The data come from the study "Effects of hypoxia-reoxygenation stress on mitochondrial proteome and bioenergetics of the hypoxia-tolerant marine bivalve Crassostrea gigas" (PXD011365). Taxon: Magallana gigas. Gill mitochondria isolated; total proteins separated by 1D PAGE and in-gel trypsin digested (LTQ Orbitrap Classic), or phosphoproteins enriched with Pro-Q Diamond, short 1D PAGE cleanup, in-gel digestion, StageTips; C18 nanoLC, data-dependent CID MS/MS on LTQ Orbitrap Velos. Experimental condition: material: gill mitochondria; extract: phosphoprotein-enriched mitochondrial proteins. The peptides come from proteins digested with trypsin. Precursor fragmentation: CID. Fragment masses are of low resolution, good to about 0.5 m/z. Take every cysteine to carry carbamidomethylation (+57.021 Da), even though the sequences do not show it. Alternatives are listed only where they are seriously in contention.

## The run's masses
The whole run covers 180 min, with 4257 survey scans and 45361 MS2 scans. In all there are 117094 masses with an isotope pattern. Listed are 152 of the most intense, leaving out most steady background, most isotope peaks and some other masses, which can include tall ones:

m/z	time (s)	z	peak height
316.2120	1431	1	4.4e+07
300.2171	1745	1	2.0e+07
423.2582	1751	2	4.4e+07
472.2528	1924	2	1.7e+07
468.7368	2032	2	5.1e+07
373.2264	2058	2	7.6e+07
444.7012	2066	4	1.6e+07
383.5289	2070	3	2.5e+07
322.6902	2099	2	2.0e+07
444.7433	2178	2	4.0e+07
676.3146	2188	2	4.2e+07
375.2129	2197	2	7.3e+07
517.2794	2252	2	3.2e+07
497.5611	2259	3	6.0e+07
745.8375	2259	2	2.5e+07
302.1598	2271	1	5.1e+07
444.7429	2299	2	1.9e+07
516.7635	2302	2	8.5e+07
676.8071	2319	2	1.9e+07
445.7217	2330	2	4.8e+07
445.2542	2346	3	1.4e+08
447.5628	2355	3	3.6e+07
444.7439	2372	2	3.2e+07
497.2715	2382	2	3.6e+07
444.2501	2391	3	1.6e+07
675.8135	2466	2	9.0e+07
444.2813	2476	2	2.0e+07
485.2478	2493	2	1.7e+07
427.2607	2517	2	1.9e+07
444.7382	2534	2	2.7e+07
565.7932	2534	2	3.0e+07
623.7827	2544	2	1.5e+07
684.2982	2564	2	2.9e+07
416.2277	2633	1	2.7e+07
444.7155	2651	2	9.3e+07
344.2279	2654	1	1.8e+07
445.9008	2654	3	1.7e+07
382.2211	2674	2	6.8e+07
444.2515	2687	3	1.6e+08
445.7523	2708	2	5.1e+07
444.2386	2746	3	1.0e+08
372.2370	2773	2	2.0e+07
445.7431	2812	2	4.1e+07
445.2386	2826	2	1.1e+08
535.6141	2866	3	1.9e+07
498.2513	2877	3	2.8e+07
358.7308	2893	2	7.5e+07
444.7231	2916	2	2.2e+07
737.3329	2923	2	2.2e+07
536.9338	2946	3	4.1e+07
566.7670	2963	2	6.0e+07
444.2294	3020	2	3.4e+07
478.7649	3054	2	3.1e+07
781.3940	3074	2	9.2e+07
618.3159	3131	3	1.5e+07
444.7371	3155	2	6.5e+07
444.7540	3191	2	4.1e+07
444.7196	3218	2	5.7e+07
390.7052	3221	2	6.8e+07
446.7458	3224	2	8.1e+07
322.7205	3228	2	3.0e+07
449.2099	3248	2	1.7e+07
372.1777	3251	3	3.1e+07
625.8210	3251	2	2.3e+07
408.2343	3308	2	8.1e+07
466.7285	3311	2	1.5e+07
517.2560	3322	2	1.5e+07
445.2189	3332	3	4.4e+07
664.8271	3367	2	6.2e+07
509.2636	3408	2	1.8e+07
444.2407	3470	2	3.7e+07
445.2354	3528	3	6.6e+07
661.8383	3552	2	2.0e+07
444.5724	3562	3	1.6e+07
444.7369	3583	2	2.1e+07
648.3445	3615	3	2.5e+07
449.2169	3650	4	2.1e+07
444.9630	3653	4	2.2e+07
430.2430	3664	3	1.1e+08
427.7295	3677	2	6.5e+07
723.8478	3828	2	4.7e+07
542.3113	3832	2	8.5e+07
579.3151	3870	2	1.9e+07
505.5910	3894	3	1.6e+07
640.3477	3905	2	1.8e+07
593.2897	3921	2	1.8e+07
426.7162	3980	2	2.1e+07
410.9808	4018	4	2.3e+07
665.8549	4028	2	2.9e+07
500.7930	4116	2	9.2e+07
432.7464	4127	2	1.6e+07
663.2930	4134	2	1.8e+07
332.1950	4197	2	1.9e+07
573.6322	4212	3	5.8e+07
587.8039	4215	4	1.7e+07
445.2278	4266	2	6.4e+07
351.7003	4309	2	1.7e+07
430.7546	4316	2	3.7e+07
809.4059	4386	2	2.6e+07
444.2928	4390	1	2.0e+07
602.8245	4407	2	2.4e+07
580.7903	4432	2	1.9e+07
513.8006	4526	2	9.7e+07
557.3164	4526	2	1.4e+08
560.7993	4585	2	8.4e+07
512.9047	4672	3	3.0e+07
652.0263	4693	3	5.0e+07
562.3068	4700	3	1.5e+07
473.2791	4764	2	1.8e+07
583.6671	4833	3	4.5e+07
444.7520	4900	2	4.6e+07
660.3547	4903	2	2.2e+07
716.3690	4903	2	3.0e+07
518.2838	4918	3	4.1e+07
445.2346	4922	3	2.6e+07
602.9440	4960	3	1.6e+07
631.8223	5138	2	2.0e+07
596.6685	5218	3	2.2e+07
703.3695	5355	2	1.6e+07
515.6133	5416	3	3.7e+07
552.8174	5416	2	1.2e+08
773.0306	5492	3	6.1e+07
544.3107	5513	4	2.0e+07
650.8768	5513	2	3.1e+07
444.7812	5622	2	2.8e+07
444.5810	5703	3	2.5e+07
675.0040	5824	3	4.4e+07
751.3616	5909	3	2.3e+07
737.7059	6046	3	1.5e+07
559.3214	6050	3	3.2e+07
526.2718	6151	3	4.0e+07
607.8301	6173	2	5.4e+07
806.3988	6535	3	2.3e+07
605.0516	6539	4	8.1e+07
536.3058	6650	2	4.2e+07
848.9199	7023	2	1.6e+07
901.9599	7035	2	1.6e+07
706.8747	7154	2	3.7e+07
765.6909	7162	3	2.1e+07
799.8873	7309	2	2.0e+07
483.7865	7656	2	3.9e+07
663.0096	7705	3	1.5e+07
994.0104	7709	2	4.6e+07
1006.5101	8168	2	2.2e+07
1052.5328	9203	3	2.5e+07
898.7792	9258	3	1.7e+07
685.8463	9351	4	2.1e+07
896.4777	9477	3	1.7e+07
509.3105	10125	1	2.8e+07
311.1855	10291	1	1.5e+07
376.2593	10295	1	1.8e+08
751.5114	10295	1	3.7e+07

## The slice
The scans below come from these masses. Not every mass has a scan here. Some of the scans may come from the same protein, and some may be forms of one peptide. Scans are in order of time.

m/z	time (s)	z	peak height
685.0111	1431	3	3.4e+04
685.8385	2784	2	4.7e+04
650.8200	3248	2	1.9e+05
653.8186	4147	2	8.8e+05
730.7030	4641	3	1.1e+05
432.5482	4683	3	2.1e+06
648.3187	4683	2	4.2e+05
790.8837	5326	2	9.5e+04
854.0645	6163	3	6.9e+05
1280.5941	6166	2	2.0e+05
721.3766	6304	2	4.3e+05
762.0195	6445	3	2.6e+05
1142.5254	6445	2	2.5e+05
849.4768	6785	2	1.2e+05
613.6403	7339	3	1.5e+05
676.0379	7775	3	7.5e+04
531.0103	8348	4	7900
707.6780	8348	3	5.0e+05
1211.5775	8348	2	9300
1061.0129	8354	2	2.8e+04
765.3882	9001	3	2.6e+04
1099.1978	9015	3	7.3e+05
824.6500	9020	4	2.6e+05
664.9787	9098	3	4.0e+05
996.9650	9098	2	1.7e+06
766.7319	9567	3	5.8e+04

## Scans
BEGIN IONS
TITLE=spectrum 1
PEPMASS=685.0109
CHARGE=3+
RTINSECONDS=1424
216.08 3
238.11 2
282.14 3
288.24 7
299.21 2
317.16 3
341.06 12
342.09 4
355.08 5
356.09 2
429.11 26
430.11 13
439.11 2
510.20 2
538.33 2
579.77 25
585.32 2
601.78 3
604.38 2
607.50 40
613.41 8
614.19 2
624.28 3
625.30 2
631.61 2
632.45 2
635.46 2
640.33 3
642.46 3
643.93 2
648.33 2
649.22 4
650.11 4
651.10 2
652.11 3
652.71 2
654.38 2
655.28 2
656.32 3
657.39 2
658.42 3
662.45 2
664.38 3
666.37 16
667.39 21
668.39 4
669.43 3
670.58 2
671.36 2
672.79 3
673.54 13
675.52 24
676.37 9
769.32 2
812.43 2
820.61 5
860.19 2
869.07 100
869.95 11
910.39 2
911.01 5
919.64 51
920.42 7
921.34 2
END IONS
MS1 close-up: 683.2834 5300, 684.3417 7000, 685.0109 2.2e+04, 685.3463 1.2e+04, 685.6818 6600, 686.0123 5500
Putative peptide: SQTPPSQSPKPAQDSVPSSK, highly likely, 90%
Peaks accounted for: 317.16 b3 | 579.77 y17 3+ | 607.50 y18-H2O 3+ or b18 3+ | 613.41 y18 3+ | 664.38 y13 2+ | 820.61 y16 2+ | 869.07 y17 2+ | 919.64 y18 2+

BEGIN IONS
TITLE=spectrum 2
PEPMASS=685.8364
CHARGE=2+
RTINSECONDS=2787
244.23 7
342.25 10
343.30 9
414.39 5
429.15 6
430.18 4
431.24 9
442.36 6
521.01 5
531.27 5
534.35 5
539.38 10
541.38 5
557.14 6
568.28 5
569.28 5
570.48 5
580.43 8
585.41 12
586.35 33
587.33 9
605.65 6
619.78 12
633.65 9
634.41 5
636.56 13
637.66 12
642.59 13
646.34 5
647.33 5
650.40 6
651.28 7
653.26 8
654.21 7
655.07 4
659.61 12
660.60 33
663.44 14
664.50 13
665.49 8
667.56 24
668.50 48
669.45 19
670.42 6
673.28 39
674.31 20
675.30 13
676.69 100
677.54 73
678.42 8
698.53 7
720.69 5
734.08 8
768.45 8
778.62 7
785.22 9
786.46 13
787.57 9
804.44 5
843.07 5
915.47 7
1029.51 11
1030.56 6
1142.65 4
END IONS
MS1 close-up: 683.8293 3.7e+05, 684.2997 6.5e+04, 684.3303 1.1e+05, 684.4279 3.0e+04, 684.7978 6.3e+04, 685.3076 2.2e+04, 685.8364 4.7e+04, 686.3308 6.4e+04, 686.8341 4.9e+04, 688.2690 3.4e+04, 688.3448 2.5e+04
Putative peptide: NNLNELSPNEAR, almost certain, 99%
Peaks accounted for: 342.25 b3 | 585.41 b5 | 586.35 y5 | 587.33 y5 M+1 | 673.28 y6 | 674.31 y6 M+1 | 676.69 prec-H2O 2+ | 698.53 b6 | 786.46 y7 | 787.57 y7 M+1 | 915.47 y8 | 1029.51 y9 | 1030.56 y9 M+1 | 1142.65 y10

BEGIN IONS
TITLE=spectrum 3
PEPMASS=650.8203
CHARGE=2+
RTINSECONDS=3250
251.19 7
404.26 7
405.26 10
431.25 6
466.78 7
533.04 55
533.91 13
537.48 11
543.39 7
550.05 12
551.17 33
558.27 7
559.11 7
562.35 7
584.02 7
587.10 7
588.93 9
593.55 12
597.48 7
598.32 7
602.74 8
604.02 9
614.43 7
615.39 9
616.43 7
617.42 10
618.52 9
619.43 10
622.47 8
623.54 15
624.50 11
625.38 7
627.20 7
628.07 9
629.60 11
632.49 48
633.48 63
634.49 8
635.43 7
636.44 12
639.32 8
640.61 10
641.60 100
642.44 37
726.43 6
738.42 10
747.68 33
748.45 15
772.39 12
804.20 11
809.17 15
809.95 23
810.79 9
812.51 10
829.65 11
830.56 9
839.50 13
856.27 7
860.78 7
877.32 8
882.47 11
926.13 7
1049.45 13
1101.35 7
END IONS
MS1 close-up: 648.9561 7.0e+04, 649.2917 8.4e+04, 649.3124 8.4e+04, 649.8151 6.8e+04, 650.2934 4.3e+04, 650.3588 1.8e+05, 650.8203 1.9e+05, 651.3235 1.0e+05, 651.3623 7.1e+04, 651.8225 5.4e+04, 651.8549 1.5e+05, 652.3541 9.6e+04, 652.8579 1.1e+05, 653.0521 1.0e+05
Putative peptide: none found

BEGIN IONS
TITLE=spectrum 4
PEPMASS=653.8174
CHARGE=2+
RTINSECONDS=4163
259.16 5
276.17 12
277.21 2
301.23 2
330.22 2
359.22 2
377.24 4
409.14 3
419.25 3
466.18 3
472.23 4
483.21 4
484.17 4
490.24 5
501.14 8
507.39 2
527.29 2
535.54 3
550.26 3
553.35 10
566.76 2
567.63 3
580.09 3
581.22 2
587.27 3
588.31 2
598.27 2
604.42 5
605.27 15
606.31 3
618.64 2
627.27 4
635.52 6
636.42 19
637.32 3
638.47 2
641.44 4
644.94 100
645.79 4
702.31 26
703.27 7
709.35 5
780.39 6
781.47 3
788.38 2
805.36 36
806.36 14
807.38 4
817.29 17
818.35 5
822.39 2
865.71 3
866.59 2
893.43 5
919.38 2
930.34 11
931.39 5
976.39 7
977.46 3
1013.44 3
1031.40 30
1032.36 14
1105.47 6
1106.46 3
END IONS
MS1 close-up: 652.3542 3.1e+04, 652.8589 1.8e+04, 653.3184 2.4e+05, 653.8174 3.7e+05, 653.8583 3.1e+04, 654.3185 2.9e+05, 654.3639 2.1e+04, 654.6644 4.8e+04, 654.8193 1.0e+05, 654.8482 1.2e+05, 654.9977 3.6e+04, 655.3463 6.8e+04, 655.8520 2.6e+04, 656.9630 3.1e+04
Putative peptide: FQTLDPDSVER, almost certain, 99%
Peaks accounted for: 259.16 b2-NH3 | 276.17 b2 | 359.22 b3-H2O | 377.24 b3 | 605.27 y5 or b5 | 644.94 prec-H2O 2+ | 702.31 y6 or b6 | 817.29 y7 or b7 | 930.34 y8 | 931.39 y8 M+1 | 1013.44 y9-H2O | 1031.40 y9 | 1032.36 y9 M+1

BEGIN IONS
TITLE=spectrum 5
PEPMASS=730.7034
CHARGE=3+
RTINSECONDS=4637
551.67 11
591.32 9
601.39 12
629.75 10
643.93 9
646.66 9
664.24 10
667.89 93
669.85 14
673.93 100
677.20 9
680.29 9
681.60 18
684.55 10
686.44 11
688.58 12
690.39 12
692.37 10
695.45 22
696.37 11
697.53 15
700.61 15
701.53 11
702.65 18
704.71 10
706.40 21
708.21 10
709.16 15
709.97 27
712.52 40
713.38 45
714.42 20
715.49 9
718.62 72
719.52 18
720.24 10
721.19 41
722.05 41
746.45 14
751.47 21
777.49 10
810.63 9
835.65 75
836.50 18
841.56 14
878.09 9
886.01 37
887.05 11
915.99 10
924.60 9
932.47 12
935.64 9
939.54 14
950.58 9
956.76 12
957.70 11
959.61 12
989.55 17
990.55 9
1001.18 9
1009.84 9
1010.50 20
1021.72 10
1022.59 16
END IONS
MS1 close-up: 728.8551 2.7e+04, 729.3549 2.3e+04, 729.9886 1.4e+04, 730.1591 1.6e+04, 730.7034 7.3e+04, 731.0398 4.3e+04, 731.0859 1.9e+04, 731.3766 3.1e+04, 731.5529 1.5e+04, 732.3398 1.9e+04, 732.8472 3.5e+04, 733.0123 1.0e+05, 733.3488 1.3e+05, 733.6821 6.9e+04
Putative peptide: unknown

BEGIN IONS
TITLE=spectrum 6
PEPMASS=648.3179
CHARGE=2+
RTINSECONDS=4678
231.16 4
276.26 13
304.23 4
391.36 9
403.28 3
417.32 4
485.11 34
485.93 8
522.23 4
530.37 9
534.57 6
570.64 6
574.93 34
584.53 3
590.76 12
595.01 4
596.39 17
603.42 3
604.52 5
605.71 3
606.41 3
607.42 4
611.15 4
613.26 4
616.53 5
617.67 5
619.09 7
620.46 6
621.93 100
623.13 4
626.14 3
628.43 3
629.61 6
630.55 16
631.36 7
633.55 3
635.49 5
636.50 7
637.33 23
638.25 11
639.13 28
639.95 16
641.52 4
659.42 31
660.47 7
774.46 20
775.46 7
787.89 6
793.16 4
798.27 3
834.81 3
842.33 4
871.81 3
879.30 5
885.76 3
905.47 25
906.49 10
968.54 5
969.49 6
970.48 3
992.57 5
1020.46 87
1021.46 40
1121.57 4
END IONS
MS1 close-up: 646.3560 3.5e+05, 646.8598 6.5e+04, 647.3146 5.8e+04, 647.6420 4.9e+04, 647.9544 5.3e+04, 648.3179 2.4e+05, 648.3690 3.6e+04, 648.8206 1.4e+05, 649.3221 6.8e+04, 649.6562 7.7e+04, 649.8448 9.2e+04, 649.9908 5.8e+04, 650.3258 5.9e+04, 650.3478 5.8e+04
Putative peptide: FKDMDELIER, almost certain, 99%
Peaks accounted for: 276.26 b2 | 304.23 y2 | 391.36 b3 | 417.32 y3 | 522.23 b4 | 530.37 y4 | 574.93 y9 2+ | 637.33 b5 | 638.25 b5 M+1 | 639.13 prec-H2O 2+ | 659.42 y5 | 660.47 y5 M+1 | 774.46 y6 | 775.46 y6 M+1 | 905.47 y7 | 906.49 y7 M+1 | 992.57 b8 | 1020.46 y8 | 1021.46 y8 M+1 | 1121.57 b9

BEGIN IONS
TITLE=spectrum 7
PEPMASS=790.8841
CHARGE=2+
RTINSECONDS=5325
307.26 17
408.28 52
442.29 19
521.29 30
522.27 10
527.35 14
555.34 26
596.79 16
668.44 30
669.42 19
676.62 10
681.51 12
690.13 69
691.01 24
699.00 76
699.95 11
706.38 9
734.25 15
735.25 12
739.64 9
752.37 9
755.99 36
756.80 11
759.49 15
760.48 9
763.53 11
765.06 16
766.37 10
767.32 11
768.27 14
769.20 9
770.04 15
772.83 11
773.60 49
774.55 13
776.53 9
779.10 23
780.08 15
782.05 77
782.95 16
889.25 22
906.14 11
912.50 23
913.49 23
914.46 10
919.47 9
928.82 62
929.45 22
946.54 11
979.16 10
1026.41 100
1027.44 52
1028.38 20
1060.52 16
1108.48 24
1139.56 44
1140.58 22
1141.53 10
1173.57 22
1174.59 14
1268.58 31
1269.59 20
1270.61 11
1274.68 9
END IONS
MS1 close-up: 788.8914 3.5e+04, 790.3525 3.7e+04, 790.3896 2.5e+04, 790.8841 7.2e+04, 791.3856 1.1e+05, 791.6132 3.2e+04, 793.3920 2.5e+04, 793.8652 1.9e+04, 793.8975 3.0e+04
Putative peptide: LAQEINDEFLTCK, almost certain, 99%
Peaks accounted for: 307.26 y2 | 408.28 y3 | 442.29 b4 | 521.29 y4 | 522.27 y4 M+1 | 527.35 a5 | 555.34 b5 | 668.44 y5 | 699.00 y11 2+ | 766.37 b7-H2O | 767.32 b7-NH3 | 782.05 prec-H2O 2+ | 912.50 y7 | 913.49 b8 | 914.46 b8 M+1 | 1026.41 y8 | 1027.44 y8 M+1 | 1060.52 b9 | 1139.56 y9 | 1140.58 y9 M+1 | 1173.57 b10 | 1174.59 b10 M+1 | 1268.58 y10 | 1269.59 y10 M+1 | 1274.68 b11

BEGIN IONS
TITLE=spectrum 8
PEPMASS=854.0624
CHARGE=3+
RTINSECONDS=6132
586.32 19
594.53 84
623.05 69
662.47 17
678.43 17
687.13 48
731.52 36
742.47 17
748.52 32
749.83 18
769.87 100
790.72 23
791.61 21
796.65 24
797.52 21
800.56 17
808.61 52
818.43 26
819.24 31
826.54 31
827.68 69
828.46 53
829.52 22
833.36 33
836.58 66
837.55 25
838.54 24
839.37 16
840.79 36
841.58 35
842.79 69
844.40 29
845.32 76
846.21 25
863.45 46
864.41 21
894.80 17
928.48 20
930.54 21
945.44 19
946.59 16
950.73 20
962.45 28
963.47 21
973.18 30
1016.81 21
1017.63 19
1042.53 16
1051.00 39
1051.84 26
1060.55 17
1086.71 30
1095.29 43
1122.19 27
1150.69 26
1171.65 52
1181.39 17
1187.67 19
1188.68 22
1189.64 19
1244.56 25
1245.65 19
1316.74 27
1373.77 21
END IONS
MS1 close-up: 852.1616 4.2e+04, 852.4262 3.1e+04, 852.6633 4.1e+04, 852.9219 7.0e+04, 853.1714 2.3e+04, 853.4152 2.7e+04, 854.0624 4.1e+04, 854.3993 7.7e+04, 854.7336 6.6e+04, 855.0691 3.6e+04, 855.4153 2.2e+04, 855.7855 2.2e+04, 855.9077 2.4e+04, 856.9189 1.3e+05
Putative peptide: TVGNPFDLTNEQGPQVDQEQTDK, almost certain, 99%
Peaks accounted for: 594.53 y10 2+ or b11 2+ | 623.05 y11 2+ | 687.13 y12 2+ | 731.52 b7 | 748.52 y6 | 808.61 y14 2+ | 844.40 b8 | 863.45 y7 | 864.41 y7 M+1 | 928.48 b9-NH3 | 945.44 b9 or y8-NH3 | 962.45 y8 | 963.47 y8 M+1 | 973.18 y17 2+ | 1042.53 b10-NH3 | 1095.29 y19 2+ | 1187.67 y10 | 1188.68 b11 | 1189.64 b11 M+1 | 1244.56 y11 | 1245.65 y11 M+1 | 1316.74 b12 | 1373.77 b13

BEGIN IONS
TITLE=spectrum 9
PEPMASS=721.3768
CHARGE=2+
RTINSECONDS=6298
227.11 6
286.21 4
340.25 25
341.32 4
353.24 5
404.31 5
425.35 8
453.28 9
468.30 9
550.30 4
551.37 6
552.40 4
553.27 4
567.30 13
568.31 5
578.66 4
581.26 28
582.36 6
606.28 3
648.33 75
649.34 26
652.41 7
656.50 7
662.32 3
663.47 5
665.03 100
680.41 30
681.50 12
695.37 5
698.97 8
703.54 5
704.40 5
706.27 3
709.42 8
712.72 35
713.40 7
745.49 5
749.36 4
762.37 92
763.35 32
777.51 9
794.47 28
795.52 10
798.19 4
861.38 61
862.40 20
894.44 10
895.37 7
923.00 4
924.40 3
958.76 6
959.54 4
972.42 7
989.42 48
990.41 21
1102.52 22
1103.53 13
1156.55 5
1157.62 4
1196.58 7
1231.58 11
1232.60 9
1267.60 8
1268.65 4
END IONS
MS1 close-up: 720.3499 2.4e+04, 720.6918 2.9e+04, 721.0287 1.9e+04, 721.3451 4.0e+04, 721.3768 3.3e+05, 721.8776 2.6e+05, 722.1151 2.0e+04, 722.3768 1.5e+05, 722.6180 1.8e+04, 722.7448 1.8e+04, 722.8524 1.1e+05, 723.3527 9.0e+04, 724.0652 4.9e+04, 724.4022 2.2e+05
Putative peptide: LPELQVNPFNDR, almost certain, 99%
Peaks accounted for: 340.25 b3 | 404.31 y3 | 425.35 a4 | 453.28 b4 | 551.37 y4 | 581.26 b5 | 582.36 b5 M+1 | 648.33 y5 | 649.34 y5 M+1 | 652.41 a6 | 662.32 b6-H2O | 663.47 b6-NH3 | 665.03 y11 2+ | 680.41 b6 | 681.50 b6 M+1 | 712.72 prec-H2O 2+ | 762.37 y6 | 763.35 y6 M+1 | 777.51 b7-NH3 | 794.47 b7 | 795.52 b7 M+1 | 861.38 y7 | 862.40 y7 M+1 | 972.42 y8-NH3 | 989.42 y8 | 990.41 y8 M+1 | 1102.52 y9 | 1103.53 y9 M+1 | 1231.58 y10 | 1232.60 y10 M+1 | 1267.60 b11 | 1268.65 b11 M+1

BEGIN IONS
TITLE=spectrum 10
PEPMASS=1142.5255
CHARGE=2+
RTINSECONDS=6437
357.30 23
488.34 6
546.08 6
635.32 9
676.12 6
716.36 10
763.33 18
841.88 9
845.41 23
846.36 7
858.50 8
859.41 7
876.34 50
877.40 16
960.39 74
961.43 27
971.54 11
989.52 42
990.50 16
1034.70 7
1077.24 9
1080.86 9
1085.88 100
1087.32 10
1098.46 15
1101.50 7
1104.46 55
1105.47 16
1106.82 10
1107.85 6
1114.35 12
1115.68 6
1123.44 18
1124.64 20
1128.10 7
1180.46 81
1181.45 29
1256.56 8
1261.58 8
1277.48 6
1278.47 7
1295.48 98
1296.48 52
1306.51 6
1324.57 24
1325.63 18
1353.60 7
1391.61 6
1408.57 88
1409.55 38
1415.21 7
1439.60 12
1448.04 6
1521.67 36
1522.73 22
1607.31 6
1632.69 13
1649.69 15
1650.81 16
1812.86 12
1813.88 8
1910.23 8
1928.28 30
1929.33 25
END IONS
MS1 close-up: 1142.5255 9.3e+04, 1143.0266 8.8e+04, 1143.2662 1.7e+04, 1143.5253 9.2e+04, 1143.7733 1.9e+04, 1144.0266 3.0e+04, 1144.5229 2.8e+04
Putative peptide: AEAAEYQIIDGYDENNMPIK, almost certain, 99%
Peaks accounted for: 357.30 y3 | 488.34 y4 | 635.32 b6 | 716.36 y6 | 763.33 b7 | 845.41 y7 | 846.36 y7 M+1 | 858.50 b8-H2O | 876.34 b8 | 877.40 b8 M+1 | 960.39 y8 | 971.54 y16 2+ or b9-H2O | 989.52 b9 | 990.50 b9 M+1 | 1104.46 b10 | 1106.82 y19 2+ | 1123.44 y9 | 1180.46 y10 | 1181.45 y10 M+1 | 1277.48 y11-H2O | 1278.47 y11-NH3 | 1295.48 y11 | 1296.48 y11 M+1 | 1306.51 b12-H2O | 1324.57 b12 | 1325.63 b12 M+1 | 1391.61 y12-NH3 | 1408.57 y12 | 1409.55 y12 M+1 | 1439.60 b13 | 1521.67 y13 | 1522.73 y13 M+1 | 1632.69 y14-NH3 | 1649.69 y14 | 1650.81 y14 M+1 | 1812.86 y15 | 1813.88 y15 M+1

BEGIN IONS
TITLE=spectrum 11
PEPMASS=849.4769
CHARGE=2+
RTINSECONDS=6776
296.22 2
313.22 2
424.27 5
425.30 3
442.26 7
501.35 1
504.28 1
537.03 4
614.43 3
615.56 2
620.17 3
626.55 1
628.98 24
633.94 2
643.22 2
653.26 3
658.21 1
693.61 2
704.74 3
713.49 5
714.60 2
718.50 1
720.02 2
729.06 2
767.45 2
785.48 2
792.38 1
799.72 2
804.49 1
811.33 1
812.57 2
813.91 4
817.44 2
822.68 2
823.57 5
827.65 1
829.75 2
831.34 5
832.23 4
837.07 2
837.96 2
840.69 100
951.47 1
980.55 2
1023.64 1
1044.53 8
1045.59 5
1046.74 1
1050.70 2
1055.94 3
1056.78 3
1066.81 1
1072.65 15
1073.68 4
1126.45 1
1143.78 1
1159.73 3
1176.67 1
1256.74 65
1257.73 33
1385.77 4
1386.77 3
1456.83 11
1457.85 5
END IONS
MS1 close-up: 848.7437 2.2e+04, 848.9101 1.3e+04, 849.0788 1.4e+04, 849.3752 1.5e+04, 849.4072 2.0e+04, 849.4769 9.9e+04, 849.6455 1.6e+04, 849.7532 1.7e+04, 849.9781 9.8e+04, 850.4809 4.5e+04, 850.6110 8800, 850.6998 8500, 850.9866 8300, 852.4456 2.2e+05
Putative peptide: QIAEPSPYVVLSLGPK, almost certain, 99%
Peaks accounted for: 424.27 b4-H2O | 442.26 b4 | 501.35 y5 | 537.03 y10 2+ | 614.43 y6 | 615.56 y6 M+1 | 628.98 y12 2+ | 713.49 y7 | 714.60 y7 M+1 | 812.57 y8 | 840.69 prec-H2O 2+ | 1072.65 y10 | 1073.68 y10 M+1 | 1159.73 y11 | 1256.74 y12 | 1257.73 y12 M+1 | 1385.77 y13 | 1386.77 y13 M+1 | 1456.83 y14 | 1457.85 y14 M+1

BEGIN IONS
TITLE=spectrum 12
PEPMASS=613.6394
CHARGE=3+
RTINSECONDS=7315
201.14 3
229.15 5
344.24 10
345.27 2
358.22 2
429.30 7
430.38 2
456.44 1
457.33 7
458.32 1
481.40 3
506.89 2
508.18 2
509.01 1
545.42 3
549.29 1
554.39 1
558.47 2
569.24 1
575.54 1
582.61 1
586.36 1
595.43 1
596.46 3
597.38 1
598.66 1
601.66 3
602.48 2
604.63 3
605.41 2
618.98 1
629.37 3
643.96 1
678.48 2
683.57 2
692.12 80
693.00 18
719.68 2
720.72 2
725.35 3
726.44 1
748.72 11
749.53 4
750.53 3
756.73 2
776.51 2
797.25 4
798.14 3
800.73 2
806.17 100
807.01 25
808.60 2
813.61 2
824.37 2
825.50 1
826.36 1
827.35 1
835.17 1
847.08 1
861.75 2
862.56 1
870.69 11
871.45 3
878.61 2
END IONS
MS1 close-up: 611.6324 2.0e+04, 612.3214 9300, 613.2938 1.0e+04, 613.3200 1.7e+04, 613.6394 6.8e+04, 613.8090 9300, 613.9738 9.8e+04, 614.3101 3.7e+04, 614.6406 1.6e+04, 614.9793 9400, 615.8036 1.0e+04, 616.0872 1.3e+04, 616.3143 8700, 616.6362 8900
Putative peptide: VEDLPSWVHFPEVER, almost certain, 99%
Peaks accounted for: 201.14 a2 | 229.15 b2 | 344.24 b3 | 506.89 y8 2+ | 629.37 y5 | 692.12 y11 2+ | 748.72 y12 2+ | 806.17 y13 2+ | 870.69 y14 2+

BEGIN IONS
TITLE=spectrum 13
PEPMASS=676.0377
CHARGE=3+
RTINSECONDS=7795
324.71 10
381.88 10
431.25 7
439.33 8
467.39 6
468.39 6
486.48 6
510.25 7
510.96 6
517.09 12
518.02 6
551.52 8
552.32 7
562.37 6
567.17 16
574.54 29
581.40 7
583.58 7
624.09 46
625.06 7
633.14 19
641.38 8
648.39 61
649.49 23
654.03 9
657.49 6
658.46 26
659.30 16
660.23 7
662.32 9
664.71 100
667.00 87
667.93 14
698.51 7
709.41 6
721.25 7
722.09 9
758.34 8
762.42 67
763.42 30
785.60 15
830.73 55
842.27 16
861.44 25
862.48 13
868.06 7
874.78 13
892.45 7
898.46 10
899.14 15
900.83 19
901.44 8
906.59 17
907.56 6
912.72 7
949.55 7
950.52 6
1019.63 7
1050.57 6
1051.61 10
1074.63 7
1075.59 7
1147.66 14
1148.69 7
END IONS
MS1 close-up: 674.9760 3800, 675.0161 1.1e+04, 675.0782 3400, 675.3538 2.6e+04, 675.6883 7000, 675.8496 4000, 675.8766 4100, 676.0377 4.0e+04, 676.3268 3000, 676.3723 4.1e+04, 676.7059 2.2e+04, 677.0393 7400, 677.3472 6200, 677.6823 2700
Compared with scan 9, the neutral mass is about 584.35 Da heavier. Shared peaks include scan 9's y5, y6, y7 and y11 2+.
Putative peptide: ETILKLPELQVNPFNDR, almost certain, 99%
Peaks accounted for: 324.71 y5 2+ | 381.88 y6 2+ | 431.25 y7 2+ | 439.33 b4-H2O | 574.54 b10-H2O 2+ | 583.58 b10 2+ | 624.09 b11-H2O 2+ | 633.14 b11 2+ or y16 3+ | 648.39 y5 | 649.49 y5 M+1 | 664.71 y11 2+ | 698.51 b6 | 762.42 y6 | 763.42 y6 M+1 | 785.60 y13 2+ | 842.27 y14 2+ | 861.44 y7 | 862.48 y7 M+1 | 898.46 y15 2+ | 906.59 b8-H2O | 907.56 b8-H2O M+1 | 1019.63 b9-H2O | 1147.66 b10-H2O | 1148.69 b10-H2O M+1

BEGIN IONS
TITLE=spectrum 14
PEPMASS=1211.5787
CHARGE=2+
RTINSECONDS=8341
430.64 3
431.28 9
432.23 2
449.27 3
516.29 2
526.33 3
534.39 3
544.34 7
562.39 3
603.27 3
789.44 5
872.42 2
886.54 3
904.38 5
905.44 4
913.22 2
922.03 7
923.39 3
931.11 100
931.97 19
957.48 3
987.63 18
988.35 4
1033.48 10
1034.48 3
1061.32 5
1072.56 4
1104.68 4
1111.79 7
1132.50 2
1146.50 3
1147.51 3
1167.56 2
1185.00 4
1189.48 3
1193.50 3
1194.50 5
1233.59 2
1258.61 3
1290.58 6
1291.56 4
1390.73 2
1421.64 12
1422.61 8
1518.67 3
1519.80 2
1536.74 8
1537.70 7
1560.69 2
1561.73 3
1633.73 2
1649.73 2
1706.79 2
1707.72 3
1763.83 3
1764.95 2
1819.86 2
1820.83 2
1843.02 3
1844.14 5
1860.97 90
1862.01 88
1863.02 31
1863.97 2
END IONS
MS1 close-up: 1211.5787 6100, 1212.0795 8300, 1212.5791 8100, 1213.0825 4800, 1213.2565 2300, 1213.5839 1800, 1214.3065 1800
Putative peptide: SITFIPGGLDMGSLEDADSSQPGK, almost certain, 99%
Peaks accounted for: 431.28 b4-H2O | 449.27 b4 | 516.29 y5 | 534.39 a5 | 544.34 b5-H2O | 562.39 b5 | 603.27 y6 | 789.44 y8 | 886.54 b9 | 904.38 y9 | 931.11 y19 2+ | 987.63 y20 2+ | 1033.48 y10 | 1034.48 y10 M+1 | 1104.68 a11 | 1111.79 y22 2+ | 1132.50 b11 | 1146.50 y11 | 1189.48 b12 | 1233.59 y12 | 1258.61 b13-H2O | 1290.58 y13 | 1291.56 y13 M+1 | 1421.64 y14 | 1422.61 y14 M+1 | 1536.74 y15 | 1537.70 y15 M+1 | 1633.73 b16 | 1649.73 y16 | 1706.79 y17 | 1763.83 y18 | 1764.95 y18 M+1 | 1819.86 b18 | 1820.83 b18 M+1 | 1860.97 y19 | 1862.01 y19 M+1

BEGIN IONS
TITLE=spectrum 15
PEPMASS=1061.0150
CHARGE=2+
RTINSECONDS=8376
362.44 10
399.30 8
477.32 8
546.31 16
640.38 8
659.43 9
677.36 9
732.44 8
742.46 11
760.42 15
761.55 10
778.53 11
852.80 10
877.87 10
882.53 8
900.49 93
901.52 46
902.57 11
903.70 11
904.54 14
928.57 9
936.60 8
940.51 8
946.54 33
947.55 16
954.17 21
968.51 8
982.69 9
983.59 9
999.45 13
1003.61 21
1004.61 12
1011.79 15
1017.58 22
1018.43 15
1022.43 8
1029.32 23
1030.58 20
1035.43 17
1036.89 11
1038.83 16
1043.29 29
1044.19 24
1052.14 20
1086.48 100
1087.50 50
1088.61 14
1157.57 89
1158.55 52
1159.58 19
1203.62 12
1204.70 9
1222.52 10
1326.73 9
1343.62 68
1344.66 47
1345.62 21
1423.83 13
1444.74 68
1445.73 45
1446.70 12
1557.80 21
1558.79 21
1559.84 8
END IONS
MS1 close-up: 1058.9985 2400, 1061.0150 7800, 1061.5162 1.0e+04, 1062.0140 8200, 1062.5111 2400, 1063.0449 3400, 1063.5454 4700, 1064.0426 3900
Putative peptide: DVTTFLTWAGEPYYDSKK, almost certain, 99%
Peaks accounted for: 399.30 b4-H2O | 477.32 y4 | 546.31 b5-H2O | 640.38 y5 | 659.43 b6-H2O | 677.36 b6 | 760.42 b7-H2O | 761.55 b7-H2O M+1 | 778.53 b7 | 882.53 y7-H2O | 900.49 y7 | 901.52 y7 M+1 | 936.60 a8 | 946.54 b8-H2O | 947.55 b8-H2O M+1 | 954.17 y16 2+ | 1003.61 y17 2+ | 1017.58 b9-H2O | 1018.43 b9-H2O M+1 | 1035.43 b9 | 1052.14 prec-H2O 2+ | 1086.48 y9 | 1087.50 y9 M+1 | 1157.57 y10 | 1158.55 y10 M+1 | 1203.62 b11-H2O | 1204.70 b11-H2O M+1 | 1343.62 y11 | 1344.66 y11 M+1 | 1444.74 y12 | 1445.73 y12 M+1 | 1557.80 y13 | 1558.79 y13 M+1

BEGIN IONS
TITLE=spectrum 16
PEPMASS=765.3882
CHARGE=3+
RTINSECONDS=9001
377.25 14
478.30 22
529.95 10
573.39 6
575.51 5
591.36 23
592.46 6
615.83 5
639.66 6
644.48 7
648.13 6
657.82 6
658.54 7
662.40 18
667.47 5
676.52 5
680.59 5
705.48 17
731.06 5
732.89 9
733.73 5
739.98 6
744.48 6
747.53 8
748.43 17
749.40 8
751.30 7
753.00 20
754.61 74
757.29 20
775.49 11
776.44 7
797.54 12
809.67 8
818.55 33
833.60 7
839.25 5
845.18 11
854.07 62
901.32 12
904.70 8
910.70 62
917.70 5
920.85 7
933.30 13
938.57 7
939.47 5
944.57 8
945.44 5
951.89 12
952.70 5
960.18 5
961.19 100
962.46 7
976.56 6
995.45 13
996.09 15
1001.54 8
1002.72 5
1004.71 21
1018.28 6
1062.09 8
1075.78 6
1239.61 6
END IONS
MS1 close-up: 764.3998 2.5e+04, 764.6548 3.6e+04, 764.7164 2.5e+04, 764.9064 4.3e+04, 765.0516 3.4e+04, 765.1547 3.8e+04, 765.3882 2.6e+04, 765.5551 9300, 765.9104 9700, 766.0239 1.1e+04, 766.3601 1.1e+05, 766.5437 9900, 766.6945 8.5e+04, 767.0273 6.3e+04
Putative peptide: unknown

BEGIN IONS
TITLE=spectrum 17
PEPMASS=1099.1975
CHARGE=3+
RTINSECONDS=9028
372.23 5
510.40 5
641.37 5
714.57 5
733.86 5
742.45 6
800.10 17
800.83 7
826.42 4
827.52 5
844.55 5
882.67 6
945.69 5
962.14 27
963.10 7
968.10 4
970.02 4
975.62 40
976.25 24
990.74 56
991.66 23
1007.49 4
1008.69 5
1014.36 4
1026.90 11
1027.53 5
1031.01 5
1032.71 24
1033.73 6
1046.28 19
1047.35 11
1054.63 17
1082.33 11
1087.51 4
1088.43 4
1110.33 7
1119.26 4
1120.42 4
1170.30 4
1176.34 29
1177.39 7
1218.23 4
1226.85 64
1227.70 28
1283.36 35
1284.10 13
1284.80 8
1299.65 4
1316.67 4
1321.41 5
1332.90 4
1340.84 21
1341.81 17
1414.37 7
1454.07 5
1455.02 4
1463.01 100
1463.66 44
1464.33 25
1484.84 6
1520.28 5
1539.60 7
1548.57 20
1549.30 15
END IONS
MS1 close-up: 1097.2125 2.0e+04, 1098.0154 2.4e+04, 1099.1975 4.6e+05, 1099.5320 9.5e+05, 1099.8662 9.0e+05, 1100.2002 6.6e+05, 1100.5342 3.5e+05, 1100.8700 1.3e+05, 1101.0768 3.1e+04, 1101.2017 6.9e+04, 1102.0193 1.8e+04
Relative to scan 8, the neutral mass is about 735.41 Da heavier. Shared peaks include that scan's b8 and b12. Moved by the same mass, divided by the ion's charge: scan 8's y11 2+ to 990.74 (y17 2+ here), y12 2+ to 1054.63 (y18 2+ here), y14 2+ to 1176.34 (y20 2+ here), y17 2+ to 1340.84 (y23 2+ here), y19 2+ to 1463.01 (y25 2+ here).
Putative peptide: TVGNPFDLTNEQGPQVDQEQTDKIMSYIK, almost certain, 99%
Peaks accounted for: 372.23 b4 | 510.40 y4 | 641.37 y5 | 742.45 y12 2+ | 800.10 b15 2+ or y13 2+ | 826.42 b8-H2O | 844.55 b8 | 882.67 y7 | 962.14 y16 2+ or b18-H2O 2+ | 975.62 y25 3+ | 990.74 y17 2+ | 1032.71 y27 3+ | 1054.63 y18 2+ | 1119.26 y19 2+ | 1176.34 y20 2+ | 1226.85 y21 2+ or y10 | 1283.36 y22 2+ | 1299.65 b12-NH3 | 1316.67 b12 | 1340.84 y23 2+ | 1414.37 y24 2+ | 1463.01 y25 2+ | 1548.57 y27 2+

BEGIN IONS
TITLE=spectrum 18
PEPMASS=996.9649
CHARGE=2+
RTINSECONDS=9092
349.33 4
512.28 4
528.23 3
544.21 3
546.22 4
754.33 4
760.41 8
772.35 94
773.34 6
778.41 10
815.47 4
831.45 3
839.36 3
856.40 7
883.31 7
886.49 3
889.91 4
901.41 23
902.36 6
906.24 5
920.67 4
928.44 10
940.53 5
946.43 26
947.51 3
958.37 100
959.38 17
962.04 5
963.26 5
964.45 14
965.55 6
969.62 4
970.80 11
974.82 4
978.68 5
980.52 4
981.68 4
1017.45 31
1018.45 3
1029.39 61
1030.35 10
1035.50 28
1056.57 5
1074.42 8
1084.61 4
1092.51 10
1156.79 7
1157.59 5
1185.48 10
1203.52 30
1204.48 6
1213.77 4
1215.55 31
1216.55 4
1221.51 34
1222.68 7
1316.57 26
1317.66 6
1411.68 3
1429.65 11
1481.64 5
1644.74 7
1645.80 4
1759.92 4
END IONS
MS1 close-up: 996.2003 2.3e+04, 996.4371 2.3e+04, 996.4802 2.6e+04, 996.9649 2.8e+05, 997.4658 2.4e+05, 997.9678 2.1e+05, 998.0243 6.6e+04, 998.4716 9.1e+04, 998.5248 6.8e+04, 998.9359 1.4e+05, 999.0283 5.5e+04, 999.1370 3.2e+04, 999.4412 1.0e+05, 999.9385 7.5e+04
Relative to scan 15, this peptide measures about 128.10 Da lighter. Recurring here: scan 15's b7 and b9. Shifted by that mass: scan 15's y4 to 349.33 (y3 here), y5 to 512.28 (y4 here), y7 to 772.35 (y6 here), y9 to 958.37 (y8 here), y10 to 1029.39 (y9 here).
Putative peptide: DVTTFLTWAGEPYYDSK, almost certain, 99%
Peaks accounted for: 349.33 y3 | 512.28 y4 | 546.22 b5-H2O | 754.33 y6-H2O | 760.41 b7-H2O | 772.35 y6 | 773.34 y6 M+1 | 778.41 b7 | 839.36 y14 2+ | 883.31 y7-H2O | 889.91 y15 2+ | 901.41 y7 | 902.36 y7 M+1 | 940.53 y8-H2O | 946.43 b8-H2O | 947.51 b8-H2O M+1 | 958.37 y8 | 959.38 y8 M+1 | 964.45 b8 | 965.55 b8 M+1 | 1017.45 b9-H2O | 1018.45 b9-H2O M+1 | 1029.39 y9 | 1030.35 y9 M+1 | 1035.50 b9 | 1074.42 b10-H2O | 1092.51 b10 | 1203.52 b11-H2O | 1204.48 b11-H2O M+1 | 1215.55 y10 | 1216.55 y10 M+1 | 1221.51 b11 | 1222.68 b11 M+1 | 1316.57 y11 | 1317.66 y11 M+1 | 1411.68 y12-H2O | 1429.65 y12 | 1481.64 b13 | 1644.74 b14 | 1645.80 b14 M+1 | 1759.92 b15

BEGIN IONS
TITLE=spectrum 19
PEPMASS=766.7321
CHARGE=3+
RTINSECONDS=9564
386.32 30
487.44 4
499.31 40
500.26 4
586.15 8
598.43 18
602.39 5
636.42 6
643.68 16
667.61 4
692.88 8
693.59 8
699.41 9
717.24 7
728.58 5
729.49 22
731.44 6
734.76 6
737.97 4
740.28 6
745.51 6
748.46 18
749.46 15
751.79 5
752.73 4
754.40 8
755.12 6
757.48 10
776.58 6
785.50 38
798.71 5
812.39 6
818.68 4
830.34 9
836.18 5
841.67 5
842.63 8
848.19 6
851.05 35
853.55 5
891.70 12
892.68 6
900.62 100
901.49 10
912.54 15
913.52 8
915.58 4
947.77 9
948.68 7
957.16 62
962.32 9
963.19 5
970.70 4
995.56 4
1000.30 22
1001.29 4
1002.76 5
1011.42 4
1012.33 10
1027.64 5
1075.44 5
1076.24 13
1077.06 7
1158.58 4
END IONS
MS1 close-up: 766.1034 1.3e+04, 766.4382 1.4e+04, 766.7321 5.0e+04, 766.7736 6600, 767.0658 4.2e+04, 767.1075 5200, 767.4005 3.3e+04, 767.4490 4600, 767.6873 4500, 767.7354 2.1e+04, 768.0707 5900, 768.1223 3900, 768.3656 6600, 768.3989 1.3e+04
Putative peptide: EMVEDIIAEQIANIMVLPNR, almost certain, 99%
Peaks accounted for: 386.32 y3 | 499.31 y4 | 500.26 y4 M+1 | 598.43 y5 | 636.42 b11 2+ | 699.41 y12 2+ or b6-H2O | 729.49 y6 | 785.50 b14 2+ | 812.39 b7-H2O | 830.34 b7 | 842.63 y7 | 848.19 y15 2+ | 851.05 b15 2+ | 891.70 b16-H2O 2+ | 900.62 b16 2+ | 957.16 b17 2+ | 1027.64 y9 | 1076.24 y19-H2O 2+ | 1158.58 b10

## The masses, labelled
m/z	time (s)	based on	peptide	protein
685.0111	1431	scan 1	SQTPPSQSPKPAQDSVPSSK	Armadillo repeat-containing domain-containing protein (A0A8W8LKC9)
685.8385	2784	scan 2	NNLNELSPNEAR	Intersectin-1 (K1RHD6)
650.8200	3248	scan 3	no label	-
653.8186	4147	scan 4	FQTLDPDSVER	EF-hand domain-containing protein (A0A8W8JLV7)
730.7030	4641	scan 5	no label	-
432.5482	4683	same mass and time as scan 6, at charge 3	FKDMDELIER	aldehyde dehydrogenase (NAD(+)) (K1QNT7)
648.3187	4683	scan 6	FKDMDELIER	aldehyde dehydrogenase (NAD(+)) (K1QNT7)
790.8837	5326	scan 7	LAQEINDEFLTCK	Tripartite motif-containing protein 45 (A0A8W8K503)
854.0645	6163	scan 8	TVGNPFDLTNEQGPQVDQEQTDK	aldehyde dehydrogenase (NAD(+)) (K1QNT7)
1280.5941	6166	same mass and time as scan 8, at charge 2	TVGNPFDLTNEQGPQVDQEQTDK	aldehyde dehydrogenase (NAD(+)) (K1QNT7)
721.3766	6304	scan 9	LPELQVNPFNDR	EF-hand domain-containing protein (A0A8W8JLV7)
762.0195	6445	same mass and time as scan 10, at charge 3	AEAAEYQIIDGYDENNMPIK	Cytochrome c1, heme protein, mitochondrial (K1QDZ5)
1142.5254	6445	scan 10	AEAAEYQIIDGYDENNMPIK	Cytochrome c1, heme protein, mitochondrial (K1QDZ5)
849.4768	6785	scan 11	QIAEPSPYVVLSLGPK	Extended synaptotagmin-2 (A0A8W8NU13)
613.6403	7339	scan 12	VEDLPSWVHFPEVER	Extended synaptotagmin-2 (A0A8W8NU13)
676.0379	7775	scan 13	ETILKLPELQVNPFNDR	EF-hand domain-containing protein (A0A8W8JLV7)
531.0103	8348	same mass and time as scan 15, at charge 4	DVTTFLTWAGEPYYDSKK	Cytochrome c1, heme protein, mitochondrial (K1QDZ5)
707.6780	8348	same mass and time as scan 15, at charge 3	DVTTFLTWAGEPYYDSKK	Cytochrome c1, heme protein, mitochondrial (K1QDZ5)
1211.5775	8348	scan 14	SITFIPGGLDMGSLEDADSSQPGK	Tripartite motif-containing protein 45 (A0A8W8K503)
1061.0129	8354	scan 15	DVTTFLTWAGEPYYDSKK	Cytochrome c1, heme protein, mitochondrial (K1QDZ5)
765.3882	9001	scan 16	no label	-
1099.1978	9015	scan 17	TVGNPFDLTNEQGPQVDQEQTDKIMSYIK	aldehyde dehydrogenase (NAD(+)) (K1QNT7)
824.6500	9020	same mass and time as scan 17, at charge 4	TVGNPFDLTNEQGPQVDQEQTDKIMSYIK	aldehyde dehydrogenase (NAD(+)) (K1QNT7)
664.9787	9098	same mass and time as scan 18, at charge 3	DVTTFLTWAGEPYYDSK	Cytochrome c1, heme protein, mitochondrial (K1QDZ5)
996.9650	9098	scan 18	DVTTFLTWAGEPYYDSK	Cytochrome c1, heme protein, mitochondrial (K1QDZ5)
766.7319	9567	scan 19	EMVEDIIAEQIANIMVLPNR	Extended synaptotagmin-2 (A0A8W8NU13)

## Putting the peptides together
- Scans 4, 9 and 13: 3 peptides of EF-hand domain-containing protein (A0A8W8JLV7, Magallana gigas). These scans cover residues 34-44 and 53-69 of its 184 residues.
- Scans 6, 8 and 17: 3 peptides of aldehyde dehydrogenase (NAD(+)) (CGI_10012671, K1QNT7, Magallana gigas). These scans cover residues 349-377 and 429-438 of its 519 residues.
- Scans 7 and 14: 2 peptides of Tripartite motif-containing protein 45 (A0A8W8K503, Magallana gigas). These scans cover residues 60-72 and 387-410 of its 591 residues.
- Scans 10, 15 and 18: 3 peptides of Cytochrome c1, heme protein, mitochondrial (CGI_10007734, K1QDZ5, Magallana gigas). These scans cover residues 148-167 and 270-287 of its 346 residues.
- Scans 11, 12 and 19: 3 peptides of Extended synaptotagmin-2 (A0A8W8NU13, Magallana gigas). These scans cover residues 88-102, 251-270 and 454-469 of its 822 residues.